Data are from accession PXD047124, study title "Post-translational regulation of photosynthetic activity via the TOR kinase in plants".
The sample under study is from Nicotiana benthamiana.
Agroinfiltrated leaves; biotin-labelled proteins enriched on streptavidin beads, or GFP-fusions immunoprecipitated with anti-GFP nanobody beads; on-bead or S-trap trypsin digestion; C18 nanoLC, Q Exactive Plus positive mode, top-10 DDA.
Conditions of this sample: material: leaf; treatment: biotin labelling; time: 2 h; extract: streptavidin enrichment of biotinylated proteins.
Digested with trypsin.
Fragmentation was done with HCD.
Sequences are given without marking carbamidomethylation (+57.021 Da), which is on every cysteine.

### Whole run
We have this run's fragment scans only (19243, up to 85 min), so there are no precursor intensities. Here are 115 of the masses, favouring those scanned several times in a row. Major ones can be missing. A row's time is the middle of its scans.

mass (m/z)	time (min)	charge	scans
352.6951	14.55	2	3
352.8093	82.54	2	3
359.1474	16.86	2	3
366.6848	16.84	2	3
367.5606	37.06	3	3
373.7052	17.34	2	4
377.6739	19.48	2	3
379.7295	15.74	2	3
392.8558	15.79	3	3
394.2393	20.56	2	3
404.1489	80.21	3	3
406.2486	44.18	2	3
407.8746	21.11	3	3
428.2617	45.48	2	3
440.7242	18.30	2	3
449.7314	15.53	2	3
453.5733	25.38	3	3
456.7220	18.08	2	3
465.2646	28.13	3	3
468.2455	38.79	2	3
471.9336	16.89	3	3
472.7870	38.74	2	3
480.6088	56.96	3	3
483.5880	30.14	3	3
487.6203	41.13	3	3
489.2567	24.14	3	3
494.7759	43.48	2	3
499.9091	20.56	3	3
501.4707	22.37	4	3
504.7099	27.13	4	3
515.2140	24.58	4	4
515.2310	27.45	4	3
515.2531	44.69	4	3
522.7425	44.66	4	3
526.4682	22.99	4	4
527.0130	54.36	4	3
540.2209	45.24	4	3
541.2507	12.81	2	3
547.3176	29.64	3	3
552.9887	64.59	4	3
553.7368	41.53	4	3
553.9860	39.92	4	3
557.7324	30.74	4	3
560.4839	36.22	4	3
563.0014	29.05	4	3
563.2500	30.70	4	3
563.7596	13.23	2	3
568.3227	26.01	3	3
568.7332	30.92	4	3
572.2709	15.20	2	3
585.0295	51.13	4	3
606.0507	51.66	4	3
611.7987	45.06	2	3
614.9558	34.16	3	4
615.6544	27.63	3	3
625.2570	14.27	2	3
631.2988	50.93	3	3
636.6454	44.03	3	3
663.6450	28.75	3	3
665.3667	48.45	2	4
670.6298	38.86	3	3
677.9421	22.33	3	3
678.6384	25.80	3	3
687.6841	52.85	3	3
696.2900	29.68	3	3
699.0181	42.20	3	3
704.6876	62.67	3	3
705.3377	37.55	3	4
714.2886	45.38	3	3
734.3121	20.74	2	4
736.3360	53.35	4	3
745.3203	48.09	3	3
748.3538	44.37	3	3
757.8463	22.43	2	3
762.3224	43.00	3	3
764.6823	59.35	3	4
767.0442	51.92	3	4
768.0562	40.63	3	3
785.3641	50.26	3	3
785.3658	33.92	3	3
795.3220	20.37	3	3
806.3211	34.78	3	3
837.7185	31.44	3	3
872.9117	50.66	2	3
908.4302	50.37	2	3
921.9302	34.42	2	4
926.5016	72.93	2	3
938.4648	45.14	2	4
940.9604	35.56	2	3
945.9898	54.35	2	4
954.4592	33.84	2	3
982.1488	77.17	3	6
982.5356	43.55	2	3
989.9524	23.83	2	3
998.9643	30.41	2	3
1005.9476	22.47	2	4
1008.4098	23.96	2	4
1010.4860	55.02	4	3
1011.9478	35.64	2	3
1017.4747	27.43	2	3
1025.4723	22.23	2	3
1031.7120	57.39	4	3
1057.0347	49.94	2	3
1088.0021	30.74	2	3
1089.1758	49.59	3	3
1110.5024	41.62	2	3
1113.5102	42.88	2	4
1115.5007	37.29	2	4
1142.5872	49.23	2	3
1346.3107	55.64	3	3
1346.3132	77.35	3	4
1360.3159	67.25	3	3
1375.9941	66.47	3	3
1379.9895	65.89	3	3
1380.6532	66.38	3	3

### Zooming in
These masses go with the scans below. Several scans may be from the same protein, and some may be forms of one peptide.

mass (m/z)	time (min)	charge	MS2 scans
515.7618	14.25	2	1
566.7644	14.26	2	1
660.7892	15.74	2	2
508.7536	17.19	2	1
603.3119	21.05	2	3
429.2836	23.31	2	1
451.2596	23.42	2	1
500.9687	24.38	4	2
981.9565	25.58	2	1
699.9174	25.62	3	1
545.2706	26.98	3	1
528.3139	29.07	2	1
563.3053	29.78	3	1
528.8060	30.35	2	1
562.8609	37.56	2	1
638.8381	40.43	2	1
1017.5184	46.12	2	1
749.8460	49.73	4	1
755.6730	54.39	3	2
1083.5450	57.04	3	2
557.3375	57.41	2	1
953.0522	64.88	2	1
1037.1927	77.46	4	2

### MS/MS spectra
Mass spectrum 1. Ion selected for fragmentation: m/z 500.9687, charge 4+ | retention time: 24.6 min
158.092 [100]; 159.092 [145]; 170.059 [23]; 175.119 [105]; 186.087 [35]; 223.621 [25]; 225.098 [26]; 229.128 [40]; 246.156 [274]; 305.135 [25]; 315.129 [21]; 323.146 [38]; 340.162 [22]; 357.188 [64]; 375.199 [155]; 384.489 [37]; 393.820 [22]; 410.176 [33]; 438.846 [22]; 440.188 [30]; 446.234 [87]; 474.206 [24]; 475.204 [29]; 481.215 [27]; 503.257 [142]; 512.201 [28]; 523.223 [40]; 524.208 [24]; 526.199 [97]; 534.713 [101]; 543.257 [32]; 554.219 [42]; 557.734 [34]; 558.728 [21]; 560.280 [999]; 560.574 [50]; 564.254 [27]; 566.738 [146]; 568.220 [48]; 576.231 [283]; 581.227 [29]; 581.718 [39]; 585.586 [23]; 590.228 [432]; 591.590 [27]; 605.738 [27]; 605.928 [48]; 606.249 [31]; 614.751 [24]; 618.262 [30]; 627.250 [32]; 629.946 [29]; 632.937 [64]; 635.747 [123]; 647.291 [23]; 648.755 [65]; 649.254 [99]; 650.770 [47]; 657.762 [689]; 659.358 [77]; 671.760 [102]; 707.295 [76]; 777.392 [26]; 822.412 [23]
Fragment annotation: none
Best candidate: none found

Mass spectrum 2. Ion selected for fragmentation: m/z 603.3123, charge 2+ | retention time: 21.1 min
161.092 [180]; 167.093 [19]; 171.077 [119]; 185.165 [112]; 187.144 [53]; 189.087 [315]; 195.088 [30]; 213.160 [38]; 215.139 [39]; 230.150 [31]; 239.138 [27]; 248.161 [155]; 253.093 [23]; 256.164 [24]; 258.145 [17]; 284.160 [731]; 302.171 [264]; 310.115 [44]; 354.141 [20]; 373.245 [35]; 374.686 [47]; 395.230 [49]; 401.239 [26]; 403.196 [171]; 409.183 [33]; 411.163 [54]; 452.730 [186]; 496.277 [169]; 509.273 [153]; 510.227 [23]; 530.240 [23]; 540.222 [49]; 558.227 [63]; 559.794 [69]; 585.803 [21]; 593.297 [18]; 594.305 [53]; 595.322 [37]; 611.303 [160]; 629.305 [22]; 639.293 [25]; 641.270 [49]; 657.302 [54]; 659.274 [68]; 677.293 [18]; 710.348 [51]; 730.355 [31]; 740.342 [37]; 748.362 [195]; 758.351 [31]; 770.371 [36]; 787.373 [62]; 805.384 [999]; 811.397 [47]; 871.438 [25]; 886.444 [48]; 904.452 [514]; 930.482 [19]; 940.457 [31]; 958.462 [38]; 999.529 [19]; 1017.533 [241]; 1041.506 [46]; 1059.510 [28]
Fragment annotation: 248.161 = y2 +TK | 395.230 = y3 +F | 496.277 = y4 +T | 611.303 = y5 +D | 748.362 = y6 +H | 374.686 = y6 2+ | 805.384 = y7 +G | 403.196 = y7 2+ | 904.452 = y8 +V | 452.730 = y8 2+ | 1017.533 = y9 +L | 509.273 = y9 2+ | 559.794 = y10 2+ +T | 189.087 = b2 +ST | 302.171 = b3 +L | 401.239 = b4 +V | 595.322 = b6 +GH | 710.348 = b7 +D | 811.397 = b8 +T | 958.462 = b9 +F | 1059.510 = b10 +T | 230.150 = y2-H2O | 593.297 = y5-H2O | 730.355 = y6-H2O | 787.373 = y7-H2O | 886.444 = y8-H2O | 999.529 = y9-H2O | 171.077 = b2-H2O | 284.160 = b3-H2O | 940.457 = b9-H2O | 1041.506 = b10-H2O | 161.092 = a2 | 373.245 = a4 | 594.305 = precursor-H2O 2+ | 167.093 = int(GH-CO) | 185.165 = int(LV-CO) | 187.144 = int(TL-CO) | 195.088 = int(GH) | 213.160 = int(LV) | 215.139 = int(TL) | 253.093 = int(HD) | 310.115 = int(GHD) | 354.141 = int(HDT) | 409.183 = int(VGHD) | 411.163 = int(GHDT)
Best candidate: STLVGHDTFTK, 99%
Source protein: Streptavidin (P22629, Streptomyces avidinii), a common contaminant

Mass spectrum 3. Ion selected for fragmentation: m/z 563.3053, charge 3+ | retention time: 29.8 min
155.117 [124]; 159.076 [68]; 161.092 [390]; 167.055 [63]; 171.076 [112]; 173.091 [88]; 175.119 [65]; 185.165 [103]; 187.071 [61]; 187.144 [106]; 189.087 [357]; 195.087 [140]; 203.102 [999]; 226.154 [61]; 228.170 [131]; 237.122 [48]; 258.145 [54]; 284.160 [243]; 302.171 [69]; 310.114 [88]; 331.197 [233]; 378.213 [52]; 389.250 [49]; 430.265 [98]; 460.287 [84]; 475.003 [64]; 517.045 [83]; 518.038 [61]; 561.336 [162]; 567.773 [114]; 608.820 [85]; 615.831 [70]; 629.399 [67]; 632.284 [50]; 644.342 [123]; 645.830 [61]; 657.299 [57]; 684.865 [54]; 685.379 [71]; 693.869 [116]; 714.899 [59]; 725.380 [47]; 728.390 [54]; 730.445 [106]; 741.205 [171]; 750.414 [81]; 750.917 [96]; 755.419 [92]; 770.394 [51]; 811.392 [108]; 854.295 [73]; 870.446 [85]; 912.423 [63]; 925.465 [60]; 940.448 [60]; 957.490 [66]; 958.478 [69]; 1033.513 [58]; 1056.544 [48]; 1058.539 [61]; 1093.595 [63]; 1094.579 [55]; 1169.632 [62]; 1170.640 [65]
Relative to scan 2, this peptide measures about 482.28 Da heavier. Recurring here: scan 2's b2, b3 and b8. Moved by the same mass, divided by the ion's charge: scan 2's y2 to 730.445 (y7 here), y5 to 1093.595 (y10 here), y6 2+ to 615.831 (y11 2+ here), y7 2+ to 644.342 (y12 2+ here), y8 2+ to 693.869 (y13 2+ here).
Fragment annotation: 629.399 = y6 | 730.445 = y7 +T | 1093.595 = y10 +DTF | 615.831 = y11 2+ +H | 644.342 = y12 2+ +G | 693.869 = y13 2+ +V | 750.414 = y14 2+ +L | 189.087 = b2 +ST | 302.171 = b3 +L | 811.392 = b8 | 159.076 = y2-H2O | 684.865 = y13-H2O 2+ | 171.076 = b2-H2O | 284.160 = b3-H2O | 940.448 = b9-H2O | 161.092 = a2 | 310.114 = int(GHD) | 750.917 = y14 2+ 13C
Best candidate: STLVGHDTFTKVKPSA, 99%
Source protein: Streptavidin (P22629, Streptomyces avidinii), a common contaminant

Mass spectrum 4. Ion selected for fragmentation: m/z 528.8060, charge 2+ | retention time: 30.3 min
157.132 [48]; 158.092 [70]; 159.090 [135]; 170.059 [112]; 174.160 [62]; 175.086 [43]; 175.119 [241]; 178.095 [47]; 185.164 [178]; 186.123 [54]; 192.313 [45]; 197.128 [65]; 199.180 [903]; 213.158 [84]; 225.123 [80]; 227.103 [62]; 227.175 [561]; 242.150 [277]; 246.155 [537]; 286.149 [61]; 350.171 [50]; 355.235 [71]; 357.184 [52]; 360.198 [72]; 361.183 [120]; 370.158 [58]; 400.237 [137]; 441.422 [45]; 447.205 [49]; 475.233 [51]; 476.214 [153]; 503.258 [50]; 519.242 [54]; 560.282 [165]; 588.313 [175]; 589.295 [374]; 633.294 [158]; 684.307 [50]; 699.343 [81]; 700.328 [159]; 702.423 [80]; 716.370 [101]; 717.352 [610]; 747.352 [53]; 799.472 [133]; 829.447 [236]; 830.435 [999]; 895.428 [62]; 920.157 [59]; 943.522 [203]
Fragment annotation: 175.119 = y1 +R | 246.155 = y2 +A | 361.183 = y3 +N(+0.98) | 717.352 = y6 +LNE | 830.435 = y7 +L | 943.522 = y8 +I | 227.175 = b2 +LI | 158.092 = y1-NH3 | 699.343 = y6-H2O | 700.328 = y6-NH3 | 350.171 = y6-H2O 2+ | 199.180 = a2
Best candidate: LILLNEN(+0.98)AR, 98%
Source protein: Uncharacterized protein LOC104229102 (LOC104229102, A0A1U7WJ78, Nicotiana sylvestris)

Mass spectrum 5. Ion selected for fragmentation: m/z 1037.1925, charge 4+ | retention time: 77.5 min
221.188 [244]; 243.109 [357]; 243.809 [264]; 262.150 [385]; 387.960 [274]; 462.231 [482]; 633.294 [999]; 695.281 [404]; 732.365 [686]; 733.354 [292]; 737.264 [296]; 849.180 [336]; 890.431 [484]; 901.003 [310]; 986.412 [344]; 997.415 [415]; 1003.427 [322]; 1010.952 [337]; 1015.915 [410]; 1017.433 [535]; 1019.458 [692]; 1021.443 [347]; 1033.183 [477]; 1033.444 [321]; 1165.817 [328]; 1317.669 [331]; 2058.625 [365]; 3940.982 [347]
Fragment annotation: none
Best candidate: no reliable match

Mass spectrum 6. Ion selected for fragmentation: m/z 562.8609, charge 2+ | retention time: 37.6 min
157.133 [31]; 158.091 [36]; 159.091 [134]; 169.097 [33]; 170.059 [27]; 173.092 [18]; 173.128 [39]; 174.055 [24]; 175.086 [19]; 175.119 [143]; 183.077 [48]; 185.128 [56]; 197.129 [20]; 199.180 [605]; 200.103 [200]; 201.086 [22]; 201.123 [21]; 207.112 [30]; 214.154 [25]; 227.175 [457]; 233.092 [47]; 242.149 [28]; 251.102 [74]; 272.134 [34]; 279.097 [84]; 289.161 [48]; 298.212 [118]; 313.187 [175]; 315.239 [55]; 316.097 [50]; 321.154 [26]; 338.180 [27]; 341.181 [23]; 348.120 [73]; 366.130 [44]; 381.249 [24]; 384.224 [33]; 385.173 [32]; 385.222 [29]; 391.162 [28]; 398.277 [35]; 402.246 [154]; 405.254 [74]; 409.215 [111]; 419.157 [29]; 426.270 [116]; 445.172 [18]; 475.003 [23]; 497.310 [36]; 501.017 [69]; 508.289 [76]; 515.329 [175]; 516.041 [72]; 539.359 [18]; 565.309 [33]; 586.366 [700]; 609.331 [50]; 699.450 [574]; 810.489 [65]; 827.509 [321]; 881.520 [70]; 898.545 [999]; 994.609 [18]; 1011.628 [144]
Fragment annotation: 175.119 = y1 +R | 289.161 = y2 +N | 402.246 = y3 +L | 515.329 = y4 +I | 586.366 = y5 +A | 699.450 = y6 +I | 827.509 = y7 +Q | 898.545 = y8 +A | 1011.628 = y9 +L | 227.175 = b2 +IL | 298.212 = b3 +A | 426.270 = b4 +Q | 539.359 = b5 +I | 158.091 = y1-NH3 | 272.134 = y2-NH3 | 385.222 = y3-NH3 | 810.489 = y7-NH3 | 881.520 = y8-NH3 | 994.609 = y9-NH3 | 199.180 = a2 | 398.277 = a4 | 157.133 = int(LA-CO) | 185.128 = int(LA) | 200.103 = int(AQ) | 214.154 = int(QI-CO) | 242.149 = int(QI) | 313.187 = int(LAQ) | 384.224 = int(AQIA)
Best candidate: ILAQIAILNR, 99%
Source protein: a variant or close relative of Large ribosomal subunit protein bL20c (rpl20, Q3C1K6, Nicotiana sylvestris)

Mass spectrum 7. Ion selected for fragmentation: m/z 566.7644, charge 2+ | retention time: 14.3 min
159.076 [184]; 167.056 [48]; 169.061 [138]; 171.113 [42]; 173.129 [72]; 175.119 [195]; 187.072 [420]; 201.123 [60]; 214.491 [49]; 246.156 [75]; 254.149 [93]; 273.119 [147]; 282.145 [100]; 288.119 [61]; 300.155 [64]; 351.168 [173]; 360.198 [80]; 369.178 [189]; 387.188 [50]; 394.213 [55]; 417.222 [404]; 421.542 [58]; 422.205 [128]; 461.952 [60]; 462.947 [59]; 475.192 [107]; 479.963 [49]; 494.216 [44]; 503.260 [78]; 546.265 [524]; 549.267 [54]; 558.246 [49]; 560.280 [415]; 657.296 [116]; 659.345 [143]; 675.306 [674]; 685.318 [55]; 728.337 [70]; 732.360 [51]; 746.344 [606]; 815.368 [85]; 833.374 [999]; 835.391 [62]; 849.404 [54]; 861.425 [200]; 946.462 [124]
Fragment annotation: none
Best candidate: none found

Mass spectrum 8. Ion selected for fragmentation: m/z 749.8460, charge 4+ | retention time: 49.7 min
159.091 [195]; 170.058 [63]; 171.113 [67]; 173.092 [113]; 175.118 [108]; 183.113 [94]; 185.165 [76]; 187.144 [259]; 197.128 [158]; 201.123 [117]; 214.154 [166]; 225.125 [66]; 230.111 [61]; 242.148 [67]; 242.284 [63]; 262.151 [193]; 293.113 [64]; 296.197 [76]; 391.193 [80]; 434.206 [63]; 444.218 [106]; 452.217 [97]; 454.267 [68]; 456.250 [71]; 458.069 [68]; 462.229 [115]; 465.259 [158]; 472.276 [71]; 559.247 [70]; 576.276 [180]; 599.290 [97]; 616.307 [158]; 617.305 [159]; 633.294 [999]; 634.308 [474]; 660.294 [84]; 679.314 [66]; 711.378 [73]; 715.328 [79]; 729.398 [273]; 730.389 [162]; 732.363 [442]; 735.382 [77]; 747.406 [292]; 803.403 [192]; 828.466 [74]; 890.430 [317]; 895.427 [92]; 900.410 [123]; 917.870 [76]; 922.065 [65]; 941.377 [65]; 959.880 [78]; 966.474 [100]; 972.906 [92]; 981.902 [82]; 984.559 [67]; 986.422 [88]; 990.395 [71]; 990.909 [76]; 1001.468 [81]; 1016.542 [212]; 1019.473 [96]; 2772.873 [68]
Fragment annotation: none
Best candidate: no peptide assigned

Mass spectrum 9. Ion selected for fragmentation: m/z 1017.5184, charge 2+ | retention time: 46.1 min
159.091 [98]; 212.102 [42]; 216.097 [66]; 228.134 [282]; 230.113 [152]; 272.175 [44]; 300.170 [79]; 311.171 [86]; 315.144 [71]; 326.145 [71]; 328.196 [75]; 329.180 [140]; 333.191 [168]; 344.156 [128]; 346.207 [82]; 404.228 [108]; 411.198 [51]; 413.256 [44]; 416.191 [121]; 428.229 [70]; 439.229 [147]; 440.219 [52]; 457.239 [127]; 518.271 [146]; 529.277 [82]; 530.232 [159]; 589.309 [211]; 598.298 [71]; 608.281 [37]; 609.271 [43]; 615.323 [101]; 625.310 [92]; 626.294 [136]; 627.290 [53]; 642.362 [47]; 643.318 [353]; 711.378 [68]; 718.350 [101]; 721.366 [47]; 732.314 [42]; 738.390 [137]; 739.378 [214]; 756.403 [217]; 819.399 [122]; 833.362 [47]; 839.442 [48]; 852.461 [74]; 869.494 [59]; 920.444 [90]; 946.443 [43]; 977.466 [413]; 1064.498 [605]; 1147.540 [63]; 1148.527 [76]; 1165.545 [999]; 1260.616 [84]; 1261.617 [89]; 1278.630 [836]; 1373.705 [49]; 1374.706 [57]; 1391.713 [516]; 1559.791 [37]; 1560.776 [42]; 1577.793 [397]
Fragment annotation: 333.191 = y2 +WK | 404.228 = y3 +A | 518.271 = y4 +N | 589.309 = y5 +A | 718.350 = y6 +E | 819.399 = y7 +T | 920.444 = y8 +T | 977.466 = y9 +G | 1064.498 = y10 +S | 1165.545 = y11 +T | 1278.630 = y12 +L | 1391.713 = y13 +L | 1577.793 = y14 +W | 228.134 = b2 +IN | 329.180 = b3 +T | 457.239 = b4 +Q | 643.318 = b5 +W | 756.403 = b6 +L | 869.494 = b7 +L | 1147.540 = y11-H2O | 1148.527 = y11-NH3 | 1260.616 = y12-H2O | 1373.705 = y13-H2O | 1559.791 = y14-H2O | 1560.776 = y14-NH3 | 311.171 = b3-H2O | 439.229 = b4-H2O | 625.310 = b5-H2O | 626.294 = b5-NH3 | 738.390 = b6-H2O | 739.378 = b6-NH3 | 852.461 = b7-NH3 | 615.323 = a5 | 212.102 = int(TQ-H2O) | 216.097 = int(NT) | 230.113 = int(TQ) | 272.175 = int(WL-CO) | 300.170 = int(WL) | 315.144 = int(QW) | 326.145 = int(NTQ-H2O) | 344.156 = int(NTQ) | 413.256 = int(WLL) | 416.191 = int(TQW) | 428.229 = int(QWL) | 529.277 = int(TQWL) | 530.232 = int(NTQW) | 159.091 = immonium W | 1261.617 = y12-H2O 13C | 1374.706 = y13-H2O 13C
Best candidate: INTQWLLTSGTTEANAWK, 99%
Source protein: Streptavidin (P22629, Streptomyces avidinii), a common contaminant

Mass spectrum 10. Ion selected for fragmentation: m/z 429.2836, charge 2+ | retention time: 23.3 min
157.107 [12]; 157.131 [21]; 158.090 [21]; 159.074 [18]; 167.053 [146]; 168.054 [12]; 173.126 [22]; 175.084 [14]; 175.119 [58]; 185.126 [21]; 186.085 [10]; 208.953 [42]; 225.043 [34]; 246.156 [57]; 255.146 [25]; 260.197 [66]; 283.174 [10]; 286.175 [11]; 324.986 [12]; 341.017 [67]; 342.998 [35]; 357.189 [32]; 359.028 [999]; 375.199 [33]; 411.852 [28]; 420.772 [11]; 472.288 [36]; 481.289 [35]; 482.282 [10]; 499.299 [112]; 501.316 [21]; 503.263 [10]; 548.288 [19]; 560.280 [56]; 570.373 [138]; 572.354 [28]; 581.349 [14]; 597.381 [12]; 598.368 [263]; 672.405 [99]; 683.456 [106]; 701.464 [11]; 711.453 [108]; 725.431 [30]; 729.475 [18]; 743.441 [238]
Fragment annotation: none
Best candidate: no confident match

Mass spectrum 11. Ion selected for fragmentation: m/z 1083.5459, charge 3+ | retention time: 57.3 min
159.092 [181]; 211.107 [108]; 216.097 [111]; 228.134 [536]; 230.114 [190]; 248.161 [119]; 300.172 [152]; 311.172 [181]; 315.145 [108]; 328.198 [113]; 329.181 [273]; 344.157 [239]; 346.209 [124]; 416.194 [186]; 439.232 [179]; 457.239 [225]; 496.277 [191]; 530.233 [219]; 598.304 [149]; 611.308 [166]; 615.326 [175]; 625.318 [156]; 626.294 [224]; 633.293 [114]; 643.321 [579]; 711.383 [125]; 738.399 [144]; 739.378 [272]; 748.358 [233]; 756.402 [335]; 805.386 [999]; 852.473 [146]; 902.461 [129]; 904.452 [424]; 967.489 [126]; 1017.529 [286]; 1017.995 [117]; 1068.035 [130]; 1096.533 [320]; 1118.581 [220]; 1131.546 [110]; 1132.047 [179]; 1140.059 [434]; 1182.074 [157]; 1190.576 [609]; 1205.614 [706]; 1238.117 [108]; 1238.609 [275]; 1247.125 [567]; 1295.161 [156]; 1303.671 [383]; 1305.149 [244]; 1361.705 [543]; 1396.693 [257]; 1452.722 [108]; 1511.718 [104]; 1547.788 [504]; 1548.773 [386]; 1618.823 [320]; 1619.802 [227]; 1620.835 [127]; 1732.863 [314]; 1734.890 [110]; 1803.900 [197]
Relative to scan 9, the neutral mass is about 1214.59 Da heavier. Shared peaks include scan 9's b2, b3, b4, b5 and b6. Moved by the same mass: scan 9's y2 to 1547.788 (y13 here), y3 to 1618.823 (y14 here), y4 to 1732.863 (y15 here), y5 to 1803.900 (y16 here).
Fragment annotation: 248.161 = y2 +TK | 496.277 = y4 +TF | 611.308 = y5 +D | 748.358 = y6 +H | 805.386 = y7 +G | 904.452 = y8 +V | 1017.529 = y9 +L | 1118.581 = y10 +T | 1205.614 = y11 +S | 1361.705 = y12 +K(+27.99) | 1547.788 = y13 +W | 1618.823 = y14 +A | 1732.863 = y15 +N | 1803.900 = y16 +A | 902.461 = y16 2+ | 1068.035 = y19 2+ +TTE | 1096.533 = y20 2+ +G | 1140.059 = y21 2+ +S | 1190.576 = y22 2+ +T | 1247.125 = y23 2+ +L | 1303.671 = y24 2+ +L | 1396.693 = y25 2+ +W | 228.134 = b2 +IN | 329.181 = b3 +T | 457.239 = b4 +Q | 643.321 = b5 +W | 756.402 = b6 +L | 1131.546 = y21-NH3 2+ | 1182.074 = y22-NH3 2+ | 1238.117 = y23-H2O 2+ | 1238.609 = y23-NH3 2+ | 1295.161 = y24-NH3 2+ | 211.107 = b2-NH3 | 311.172 = b3-H2O | 439.232 = b4-H2O | 625.318 = b5-H2O | 626.294 = b5-NH3 | 738.399 = b6-H2O | 739.378 = b6-NH3 | 852.473 = b7-NH3 | 615.326 = a5 | 216.097 = int(NT) | 230.114 = int(TQ) | 300.172 = int(WL) | 315.145 = int(QW) | 344.157 = int(NTQ) | 416.194 = int(TQW) | 530.233 = int(NTQW) | 159.092 = immonium W | 1132.047 = y21-NH3 2+ 13C
Best candidate: INTQWLLTSGTTEANAWK(+27.99)STLVGHDTFTK, 90%
Source protein: Streptavidin (P22629, Streptomyces avidinii), a common contaminant

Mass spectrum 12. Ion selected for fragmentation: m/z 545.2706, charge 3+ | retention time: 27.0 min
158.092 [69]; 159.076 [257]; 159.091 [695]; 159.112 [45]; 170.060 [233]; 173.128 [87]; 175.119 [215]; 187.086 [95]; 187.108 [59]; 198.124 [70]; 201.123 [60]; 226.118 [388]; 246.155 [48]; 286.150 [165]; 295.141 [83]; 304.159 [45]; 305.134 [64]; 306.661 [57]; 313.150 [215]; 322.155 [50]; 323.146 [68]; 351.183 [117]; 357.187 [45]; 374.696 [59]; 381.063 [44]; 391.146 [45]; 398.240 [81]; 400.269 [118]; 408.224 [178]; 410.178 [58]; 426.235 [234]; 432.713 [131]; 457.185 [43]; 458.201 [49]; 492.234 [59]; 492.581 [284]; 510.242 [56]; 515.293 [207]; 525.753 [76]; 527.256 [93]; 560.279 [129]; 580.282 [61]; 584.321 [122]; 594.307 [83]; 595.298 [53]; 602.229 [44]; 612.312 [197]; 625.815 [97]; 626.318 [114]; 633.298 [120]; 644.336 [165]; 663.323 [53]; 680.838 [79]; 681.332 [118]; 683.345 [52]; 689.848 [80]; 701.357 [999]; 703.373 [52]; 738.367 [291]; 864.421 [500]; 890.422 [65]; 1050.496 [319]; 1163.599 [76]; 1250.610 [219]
Fragment annotation: 400.269 = y3 +RPK | 515.293 = y4 +D | 644.336 = y5 +E | 701.357 = y6 +G | 351.183 = y6 2+ | 864.421 = y7 +Y | 432.713 = y7 2+ | 1050.496 = y8 +W | 525.753 = y8 2+ | 1250.610 = y10 +SI | 625.815 = y10 2+ | 689.848 = y11 2+ +Q | 738.367 = y12 2+ +P | 492.581 = y12 3+ | 159.076 = b2 +SA | 683.345 = y6-H2O | 680.838 = y11-H2O 2+ | 681.332 = y11-NH3 2+ | 173.128 = int(SI-CO) | 198.124 = int(PQ-CO) | 201.123 = int(SI) | 226.118 = int(PQ) | 295.141 = int(PQS-H2O) | 313.150 = int(PQS) | 426.235 = int(PQSI) | 458.201 = int(GEDR) | 612.312 = int(PQSIW) | 159.091 = immonium W | 626.318 = y10 2+ 13C
Best candidate: SAPQSIWYGEDRPK, 99%
Source protein: Chlorophyll a-b binding protein 36, chloroplastic (CAB36, P27494, Nicotiana tabacum)

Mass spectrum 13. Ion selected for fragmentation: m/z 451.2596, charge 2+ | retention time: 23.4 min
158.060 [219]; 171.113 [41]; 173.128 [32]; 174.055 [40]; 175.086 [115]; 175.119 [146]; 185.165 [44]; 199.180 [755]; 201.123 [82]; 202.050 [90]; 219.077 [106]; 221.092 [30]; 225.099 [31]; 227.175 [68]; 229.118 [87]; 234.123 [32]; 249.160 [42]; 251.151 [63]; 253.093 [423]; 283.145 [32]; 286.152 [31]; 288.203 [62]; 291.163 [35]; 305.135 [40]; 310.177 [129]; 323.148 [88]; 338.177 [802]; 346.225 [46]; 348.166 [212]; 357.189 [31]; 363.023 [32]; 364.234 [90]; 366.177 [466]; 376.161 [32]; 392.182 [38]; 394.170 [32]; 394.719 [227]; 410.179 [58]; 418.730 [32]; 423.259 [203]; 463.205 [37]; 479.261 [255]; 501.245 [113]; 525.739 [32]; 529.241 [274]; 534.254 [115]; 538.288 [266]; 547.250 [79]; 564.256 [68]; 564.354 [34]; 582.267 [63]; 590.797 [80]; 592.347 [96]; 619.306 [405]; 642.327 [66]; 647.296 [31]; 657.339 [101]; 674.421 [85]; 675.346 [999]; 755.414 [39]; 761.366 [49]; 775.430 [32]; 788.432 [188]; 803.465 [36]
Fragment annotation: 310.177 = y2 +YK | 423.259 = y3 +L | 538.288 = y4 +D | 675.346 = y5 +H | 338.177 = y5 2+ | 788.432 = y6 +I | 394.719 = y6 2+ | 227.175 = b2 +LI | 364.234 = b3 +H | 479.261 = b4 +D | 592.347 = b5 +L | 755.414 = b6 +Y | 657.339 = y5-H2O | 346.225 = b3-H2O | 199.180 = a2 | 564.354 = a5 | 201.123 = int(DL-CO) | 225.099 = int(HD-CO) | 229.118 = int(DL) | 251.151 = int(IH) | 253.093 = int(HD) | 366.177 = int(IHD) | 392.182 = int(DLY) | 529.241 = int(HDLY)
Best candidate: LIHDLYK, 98%
Source protein: Large ribosomal subunit protein bL20c (rpl20, Q3C1K6, Nicotiana sylvestris)

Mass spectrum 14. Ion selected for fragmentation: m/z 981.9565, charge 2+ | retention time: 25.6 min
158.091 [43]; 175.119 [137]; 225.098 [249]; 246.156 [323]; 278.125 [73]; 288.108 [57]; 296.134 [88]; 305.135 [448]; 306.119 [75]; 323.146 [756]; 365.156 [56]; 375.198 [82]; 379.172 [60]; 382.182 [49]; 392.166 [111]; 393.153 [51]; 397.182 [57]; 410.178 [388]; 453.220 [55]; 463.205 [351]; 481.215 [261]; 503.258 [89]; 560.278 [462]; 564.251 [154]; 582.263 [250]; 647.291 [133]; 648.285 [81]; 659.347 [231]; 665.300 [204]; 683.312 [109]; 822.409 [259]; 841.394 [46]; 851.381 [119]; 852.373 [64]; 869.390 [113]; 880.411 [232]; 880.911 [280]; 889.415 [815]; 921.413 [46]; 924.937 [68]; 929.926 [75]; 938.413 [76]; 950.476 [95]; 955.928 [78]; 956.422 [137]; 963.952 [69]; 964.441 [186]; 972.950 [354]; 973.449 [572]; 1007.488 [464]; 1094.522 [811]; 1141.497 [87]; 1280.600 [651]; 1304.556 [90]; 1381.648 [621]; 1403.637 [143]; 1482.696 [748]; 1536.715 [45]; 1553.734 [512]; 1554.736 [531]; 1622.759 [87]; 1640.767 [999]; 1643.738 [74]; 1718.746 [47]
Fragment annotation: 175.119 = y1 +R | 246.156 = y2 +A | 375.198 = y3 +E | 503.258 = y5 +GA | 560.278 = y6 +G | 659.347 = y7 +V | 822.409 = y8 +Y | 950.476 = y9 +Q | 1007.488 = y10 +G | 1094.522 = y11 +S | 1280.600 = y12 +W | 1381.648 = y13 +T | 1482.696 = y14 +T | 1553.734 = y15 +A | 1640.767 = y16 +S | 889.415 = y17 2+ +H | 924.937 = y18 2+ +A | 323.146 = b3 +NAH | 410.178 = b4 +S | 481.215 = b5 +A | 582.263 = b6 +T | 683.312 = b7 +T | 869.390 = b8 +W | 956.422 = b9 +S | 1141.497 = b11 +GQ | 1304.556 = b12 +Y | 1403.637 = b13 +V | 1536.715 = y15-NH3 | 1622.759 = y16-H2O | 880.411 = y17-H2O 2+ | 305.135 = b3-H2O | 306.119 = b3-NH3 | 392.166 = b4-H2O | 393.153 = b4-NH3 | 463.205 = b5-H2O | 564.251 = b6-H2O | 665.300 = b7-H2O | 851.381 = b8-H2O | 938.413 = b9-H2O | 158.091 = a2 | 382.182 = a4 | 453.220 = a5 | 841.394 = a8 | 972.950 = precursor-H2O 2+ | 973.449 = precursor-NH3 2+ | 225.098 = int(HS) | 278.125 = int(AHS-H2O) | 296.134 = int(AHS) | 397.182 = int(HSAT) | 880.911 = y17-H2O 2+ 13C | 1554.736 = y15 13C
Best candidate: NAHSATTWSGQYVGGAEAR, 99%
Source protein: Streptavidin (P22629, Streptomyces avidinii), a common contaminant

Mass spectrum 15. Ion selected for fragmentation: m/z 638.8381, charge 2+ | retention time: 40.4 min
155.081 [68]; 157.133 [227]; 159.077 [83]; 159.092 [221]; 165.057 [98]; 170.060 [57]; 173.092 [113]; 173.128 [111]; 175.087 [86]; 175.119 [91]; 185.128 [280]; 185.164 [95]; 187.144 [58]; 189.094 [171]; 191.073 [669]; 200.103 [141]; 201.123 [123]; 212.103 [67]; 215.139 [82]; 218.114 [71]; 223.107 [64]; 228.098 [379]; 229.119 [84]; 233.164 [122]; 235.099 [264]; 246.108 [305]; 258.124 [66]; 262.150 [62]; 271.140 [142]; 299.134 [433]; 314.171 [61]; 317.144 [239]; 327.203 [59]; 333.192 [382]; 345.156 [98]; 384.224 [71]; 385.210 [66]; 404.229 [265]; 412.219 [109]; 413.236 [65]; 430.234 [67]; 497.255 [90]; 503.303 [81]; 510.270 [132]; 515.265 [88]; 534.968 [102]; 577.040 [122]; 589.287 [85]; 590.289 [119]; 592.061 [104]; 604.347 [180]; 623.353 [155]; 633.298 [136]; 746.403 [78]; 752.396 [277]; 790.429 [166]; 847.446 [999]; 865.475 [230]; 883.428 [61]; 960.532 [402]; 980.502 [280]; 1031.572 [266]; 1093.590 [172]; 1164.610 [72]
Fragment annotation: 333.192 = y2 +WK | 404.229 = y3 +A | 503.303 = y4 +V | 604.347 = y5 +T | 790.429 = y6 +W | 847.446 = y7 +G | 960.532 = y8 +L | 1031.572 = y9 +A | 246.108 = b3 +SGT | 317.144 = b4 +A | 430.234 = b5 +L | 228.098 = b3-H2O | 299.134 = b4-H2O | 412.219 = b5-H2O | 218.114 = a3 | 155.081 = int(TA-H2O) | 157.133 = int(AL-CO) | 159.077 = int(GT) | 173.092 = int(TA) | 173.128 = int(TV-CO) | 185.128 = int(AL) | 201.123 = int(TV) | 258.124 = int(AW) | 345.156 = int(GWT) | 159.092 = immonium W
Best candidate: SGTALGWTVAWK, 99%
Source protein: Streptavidin (P22629, Streptomyces avidinii), a common contaminant

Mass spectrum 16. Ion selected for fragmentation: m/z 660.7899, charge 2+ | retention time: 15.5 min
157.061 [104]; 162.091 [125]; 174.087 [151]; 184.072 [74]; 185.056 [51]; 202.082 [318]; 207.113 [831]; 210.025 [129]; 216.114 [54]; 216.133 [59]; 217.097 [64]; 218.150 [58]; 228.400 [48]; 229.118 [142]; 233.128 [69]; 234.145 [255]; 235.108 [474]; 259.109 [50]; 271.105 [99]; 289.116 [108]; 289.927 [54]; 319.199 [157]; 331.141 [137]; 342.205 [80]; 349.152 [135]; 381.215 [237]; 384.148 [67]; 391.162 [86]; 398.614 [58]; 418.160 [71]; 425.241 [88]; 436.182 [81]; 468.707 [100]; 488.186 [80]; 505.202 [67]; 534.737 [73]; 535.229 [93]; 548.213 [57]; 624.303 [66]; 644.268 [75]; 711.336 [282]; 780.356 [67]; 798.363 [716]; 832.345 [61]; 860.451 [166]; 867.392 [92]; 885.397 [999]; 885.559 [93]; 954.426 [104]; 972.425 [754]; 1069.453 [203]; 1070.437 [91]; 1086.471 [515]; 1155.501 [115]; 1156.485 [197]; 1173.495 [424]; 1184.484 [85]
Fragment annotation: 234.145 = y2 +SK | 381.215 = y3 +F | 624.303 = y5 +NE | 711.336 = y6 +S | 798.363 = y7 +S | 885.397 = y8 +S | 972.425 = y9 +S | 1086.471 = y10 +N | 1173.495 = y11 +S | 235.108 = b2 +FS | 349.152 = b3 +N | 436.182 = b4 +S | 216.133 = y2-H2O | 780.356 = y7-H2O | 867.392 = y8-H2O | 954.426 = y9-H2O | 1069.453 = y10-NH3 | 534.737 = y10-H2O 2+ | 535.229 = y10-NH3 2+ | 1155.501 = y11-H2O | 1156.485 = y11-NH3 | 217.097 = b2-H2O | 331.141 = b3-H2O | 505.202 = b5-H2O | 207.113 = a2 | 174.087 = int(SN-CO) | 184.072 = int(SN-H2O) | 202.082 = int(SN) | 271.105 = int(SNS-H2O) | 289.116 = int(SNS) | 391.162 = int(NEF) | 418.160 = int(SSNE)
Best candidate: FSNSSSSNEFSK, 99%
Source protein: Filaggrin-2 (FLG2, Q5D862, Homo sapiens), a common contaminant

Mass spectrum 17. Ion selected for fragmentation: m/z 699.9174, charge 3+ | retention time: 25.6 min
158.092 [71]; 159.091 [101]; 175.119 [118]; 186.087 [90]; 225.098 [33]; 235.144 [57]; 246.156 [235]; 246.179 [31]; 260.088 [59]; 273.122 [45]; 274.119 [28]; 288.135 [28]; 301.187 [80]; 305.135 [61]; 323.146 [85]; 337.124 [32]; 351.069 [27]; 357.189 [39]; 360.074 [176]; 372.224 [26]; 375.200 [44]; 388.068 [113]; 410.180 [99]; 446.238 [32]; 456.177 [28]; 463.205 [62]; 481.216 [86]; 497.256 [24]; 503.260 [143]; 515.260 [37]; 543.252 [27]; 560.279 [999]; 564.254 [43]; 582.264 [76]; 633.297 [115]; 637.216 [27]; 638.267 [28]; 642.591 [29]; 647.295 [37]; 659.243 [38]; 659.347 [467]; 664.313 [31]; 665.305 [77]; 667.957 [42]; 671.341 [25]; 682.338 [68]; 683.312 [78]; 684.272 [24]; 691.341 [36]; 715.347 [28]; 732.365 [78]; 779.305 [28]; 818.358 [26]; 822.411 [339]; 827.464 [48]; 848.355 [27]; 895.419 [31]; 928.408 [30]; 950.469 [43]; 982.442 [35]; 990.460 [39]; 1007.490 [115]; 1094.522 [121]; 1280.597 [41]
Fragment annotation: none
Best candidate: unidentified

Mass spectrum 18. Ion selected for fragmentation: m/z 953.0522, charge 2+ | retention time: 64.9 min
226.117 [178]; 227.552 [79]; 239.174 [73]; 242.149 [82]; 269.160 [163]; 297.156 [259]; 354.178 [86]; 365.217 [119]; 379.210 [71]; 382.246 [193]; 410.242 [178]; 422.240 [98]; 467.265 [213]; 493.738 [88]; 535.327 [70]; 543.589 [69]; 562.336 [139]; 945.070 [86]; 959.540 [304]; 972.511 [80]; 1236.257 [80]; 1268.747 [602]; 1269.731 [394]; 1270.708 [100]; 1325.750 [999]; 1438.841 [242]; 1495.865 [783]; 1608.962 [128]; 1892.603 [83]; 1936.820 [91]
Fragment annotation: 1325.750 = y12 | 1438.841 = y13 +L | 1495.865 = y14 +G | 410.242 = b4 | 467.265 = b5 +G | 562.336 = b6-H2O | 382.246 = a4 | 226.117 = int(PQ) | 242.149 = int(LQ)
Best candidate: ALPQGLAALLQKVEP(+15.99)ANR, 30%; else something unlisted, 70%
Source protein: Acetyl-CoA carboxylase 1 (LOC107784654, A0AC58SC23, Nicotiana tabacum), if the peptide is right

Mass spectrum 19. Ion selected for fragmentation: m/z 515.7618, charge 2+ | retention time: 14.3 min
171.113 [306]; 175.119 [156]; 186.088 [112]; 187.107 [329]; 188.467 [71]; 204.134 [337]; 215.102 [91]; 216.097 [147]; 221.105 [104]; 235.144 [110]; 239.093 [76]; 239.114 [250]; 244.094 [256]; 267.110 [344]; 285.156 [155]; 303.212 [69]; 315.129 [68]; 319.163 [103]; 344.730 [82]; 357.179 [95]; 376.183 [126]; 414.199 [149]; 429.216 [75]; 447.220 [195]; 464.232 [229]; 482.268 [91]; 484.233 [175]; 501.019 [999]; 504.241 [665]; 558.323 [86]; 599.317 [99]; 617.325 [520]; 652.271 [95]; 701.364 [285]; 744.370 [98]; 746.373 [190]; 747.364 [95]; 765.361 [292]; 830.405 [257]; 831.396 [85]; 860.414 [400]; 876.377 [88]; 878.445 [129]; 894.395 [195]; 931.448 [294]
Fragment annotation: 204.134 = y2 +GK | 319.163 = y3 +N(+0.98) | 376.183 = y4 +G | 447.220 = y5 +A | 504.241 = y6 +G | 617.325 = y7 +L | 746.373 = y8 +E | 860.414 = y9 +N | 931.448 = y10 +A | 171.113 = b2 +VA | 285.156 = b3 +N | 414.199 = b4 +E | 187.107 = y2-NH3 | 186.088 = int(AN) | 216.097 = int(NE-CO) | 244.094 = int(NE) | 315.129 = int(ANE) | 357.179 = int(NEL)
Best candidate: VANELGAGN(+0.98)GK, 99%
Source protein: Protein DETOXIFICATION 27-like isoform X1 (LOC107795825, A0AC58SI01, Nicotiana tabacum)

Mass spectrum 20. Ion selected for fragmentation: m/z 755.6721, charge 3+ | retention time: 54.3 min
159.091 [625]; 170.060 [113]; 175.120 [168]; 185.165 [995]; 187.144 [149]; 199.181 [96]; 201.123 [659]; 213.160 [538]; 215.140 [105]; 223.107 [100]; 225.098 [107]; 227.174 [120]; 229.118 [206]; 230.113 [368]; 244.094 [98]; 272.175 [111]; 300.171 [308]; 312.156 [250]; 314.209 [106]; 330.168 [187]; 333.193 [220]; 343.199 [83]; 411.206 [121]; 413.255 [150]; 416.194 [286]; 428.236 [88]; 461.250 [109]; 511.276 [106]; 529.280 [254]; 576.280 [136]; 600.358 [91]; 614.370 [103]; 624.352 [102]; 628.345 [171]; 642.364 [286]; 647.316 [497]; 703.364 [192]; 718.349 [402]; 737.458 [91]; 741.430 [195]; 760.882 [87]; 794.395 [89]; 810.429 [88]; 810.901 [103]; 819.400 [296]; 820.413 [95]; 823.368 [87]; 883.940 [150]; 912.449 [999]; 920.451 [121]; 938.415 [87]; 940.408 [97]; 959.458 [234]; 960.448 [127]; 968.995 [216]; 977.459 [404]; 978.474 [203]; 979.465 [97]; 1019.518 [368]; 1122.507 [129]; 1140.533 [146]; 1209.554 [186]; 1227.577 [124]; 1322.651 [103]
Fragment annotation: none
Best candidate: no reliable match

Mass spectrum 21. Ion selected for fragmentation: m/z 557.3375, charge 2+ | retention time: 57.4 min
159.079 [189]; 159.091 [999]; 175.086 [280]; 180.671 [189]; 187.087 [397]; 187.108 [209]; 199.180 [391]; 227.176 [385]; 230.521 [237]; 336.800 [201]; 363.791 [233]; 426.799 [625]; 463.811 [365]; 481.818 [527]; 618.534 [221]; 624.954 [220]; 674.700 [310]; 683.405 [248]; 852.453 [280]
Fragment annotation: none
Best candidate: unknown

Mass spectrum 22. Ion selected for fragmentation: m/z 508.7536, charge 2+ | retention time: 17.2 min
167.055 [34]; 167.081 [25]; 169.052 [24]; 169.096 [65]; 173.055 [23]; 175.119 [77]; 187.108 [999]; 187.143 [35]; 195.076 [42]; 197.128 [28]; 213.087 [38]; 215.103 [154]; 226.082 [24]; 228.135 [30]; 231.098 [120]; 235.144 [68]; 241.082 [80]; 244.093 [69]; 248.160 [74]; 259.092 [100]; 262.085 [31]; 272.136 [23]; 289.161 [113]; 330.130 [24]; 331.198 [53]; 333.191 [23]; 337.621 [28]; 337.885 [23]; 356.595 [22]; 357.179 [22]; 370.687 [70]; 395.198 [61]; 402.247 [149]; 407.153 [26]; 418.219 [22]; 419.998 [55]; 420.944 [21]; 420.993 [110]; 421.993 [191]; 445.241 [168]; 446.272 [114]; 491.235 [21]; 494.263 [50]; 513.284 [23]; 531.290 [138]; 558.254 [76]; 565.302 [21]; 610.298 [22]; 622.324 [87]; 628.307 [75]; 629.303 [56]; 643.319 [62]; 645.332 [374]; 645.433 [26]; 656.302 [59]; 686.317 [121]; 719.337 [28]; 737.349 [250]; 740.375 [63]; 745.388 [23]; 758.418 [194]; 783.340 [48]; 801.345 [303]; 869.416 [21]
Fragment annotation: 175.119 = y1 +R | 289.161 = y2 +N | 402.247 = y3 +L | 531.290 = y4 +E | 645.332 = y5 +N | 758.418 = y6 +I | 259.092 = b2 +EE | 272.136 = y2-NH3 | 513.284 = y4-H2O | 628.307 = y5-NH3 | 241.082 = b2-H2O | 231.098 = a2 | 357.179 = int(EIN)
Best candidate: EEINELNR, 98%

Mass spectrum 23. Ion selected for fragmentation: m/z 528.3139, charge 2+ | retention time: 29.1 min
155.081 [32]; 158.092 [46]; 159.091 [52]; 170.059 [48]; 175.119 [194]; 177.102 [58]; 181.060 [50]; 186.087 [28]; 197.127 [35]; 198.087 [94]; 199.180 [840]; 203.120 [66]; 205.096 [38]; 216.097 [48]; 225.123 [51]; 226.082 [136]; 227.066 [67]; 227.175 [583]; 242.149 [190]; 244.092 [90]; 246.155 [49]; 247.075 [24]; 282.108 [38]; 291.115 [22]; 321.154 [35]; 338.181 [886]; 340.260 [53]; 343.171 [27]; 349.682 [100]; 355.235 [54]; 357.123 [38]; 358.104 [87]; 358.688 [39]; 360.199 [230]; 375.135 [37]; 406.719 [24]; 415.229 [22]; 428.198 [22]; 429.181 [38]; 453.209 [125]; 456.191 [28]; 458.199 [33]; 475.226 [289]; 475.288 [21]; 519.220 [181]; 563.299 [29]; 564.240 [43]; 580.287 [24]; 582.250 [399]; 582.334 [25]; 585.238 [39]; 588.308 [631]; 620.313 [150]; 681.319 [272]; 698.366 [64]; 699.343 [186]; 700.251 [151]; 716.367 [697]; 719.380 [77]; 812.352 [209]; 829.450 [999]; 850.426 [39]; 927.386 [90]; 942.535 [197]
Relative to scan 4, the neutral mass is about 0.98 Da lighter. Recurring here: scan 4's b2, y1 and y2. Shifted by that mass: scan 4's y3 to 360.199, y6 to 716.367, y7 to 829.450, y8 to 942.535.
Fragment annotation: 175.119 = y1 +R | 246.155 = y2 +A | 360.199 = y3 +N | 716.367 = y6 +LNE | 358.688 = y6 2+ | 829.450 = y7 +L | 415.229 = y7 2+ | 942.535 = y8 +I | 227.175 = b2 +LI | 340.260 = b3 +L | 158.092 = y1-NH3 | 343.171 = y3-NH3 | 699.343 = y6-NH3 | 349.682 = y6-H2O 2+ | 406.719 = y7-NH3 2+ | 199.180 = a2 | 186.087 = int(NA) | 216.097 = int(NE-CO) | 226.082 = int(NE-H2O) | 244.092 = int(NE)
Best candidate: LILLNENAR, 98%
Source protein: Uncharacterized protein LOC104229102 (LOC104229102, A0A1U7WJ78, Nicotiana sylvestris)

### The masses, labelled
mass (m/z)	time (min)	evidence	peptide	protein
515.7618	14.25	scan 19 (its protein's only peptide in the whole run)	VANELGAGN(+0.98)GK	Protein DETOXIFICATION 27-like isoform X1 (A0AC58SI01) (rests on one peptide)
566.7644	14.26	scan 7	unknown	-
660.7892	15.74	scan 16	FSNSSSSNEFSK	FLG2 of Homo sapiens, a contaminant
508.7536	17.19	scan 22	EEINELNR	-
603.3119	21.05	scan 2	STLVGHDTFTK	Streptavidin (P22629) of Streptomyces avidinii, a contaminant
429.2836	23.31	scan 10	unknown	-
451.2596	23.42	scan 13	LIHDLYK	rpl20
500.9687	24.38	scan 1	unknown	-
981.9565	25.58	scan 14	NAHSATTWSGQYVGGAEAR	Streptavidin (P22629) of Streptomyces avidinii, a contaminant
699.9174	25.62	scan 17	unknown	-
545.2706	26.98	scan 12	SAPQSIWYGEDRPK	CAB36
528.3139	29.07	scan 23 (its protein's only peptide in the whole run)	LILLNENAR	Uncharacterized protein LOC104229102 (A0A1U7WJ78) (rests on one peptide)
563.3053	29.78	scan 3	STLVGHDTFTKVKPSA	Streptavidin (P22629) of Streptomyces avidinii, a contaminant
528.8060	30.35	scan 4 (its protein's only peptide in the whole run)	LILLNEN(+0.98)AR	Uncharacterized protein LOC104229102 (A0A1U7WJ78) (rests on one peptide)
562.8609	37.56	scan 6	ILAQIAILNR	a variant or close relative of rpl20
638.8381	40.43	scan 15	SGTALGWTVAWK	Streptavidin (P22629) of Streptomyces avidinii, a contaminant
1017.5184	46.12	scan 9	INTQWLLTSGTTEANAWK	Streptavidin (P22629) of Streptomyces avidinii, a contaminant
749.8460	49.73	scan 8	unknown	-
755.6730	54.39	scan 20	unknown	-
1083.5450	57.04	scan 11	INTQWLLTSGTTEANAWK(+27.99)STLVGHDTFTK	Streptavidin (P22629) of Streptomyces avidinii, a contaminant
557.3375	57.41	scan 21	unknown	-
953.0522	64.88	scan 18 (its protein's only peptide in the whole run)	ALPQGLAALLQKVEP(+15.99)ANR (only a guess)	Acetyl-CoA carboxylase 1 (A0AC58SC23), if the peptide is right (rests on one peptide)
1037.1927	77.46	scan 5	unknown	-

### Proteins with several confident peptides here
- Scans 2, 3, 9, 11, 14 and 15: 6 peptides of Streptavidin (P22629, Streptomyces avidinii), a common contaminant. These scans cover residues 93-104 and 109-161 of its 183 residues.
- Scans 6 and 13: 2 peptides of Large ribosomal subunit protein bL20c (rpl20, Q3C1K6, Nicotiana sylvestris) or of its close relatives.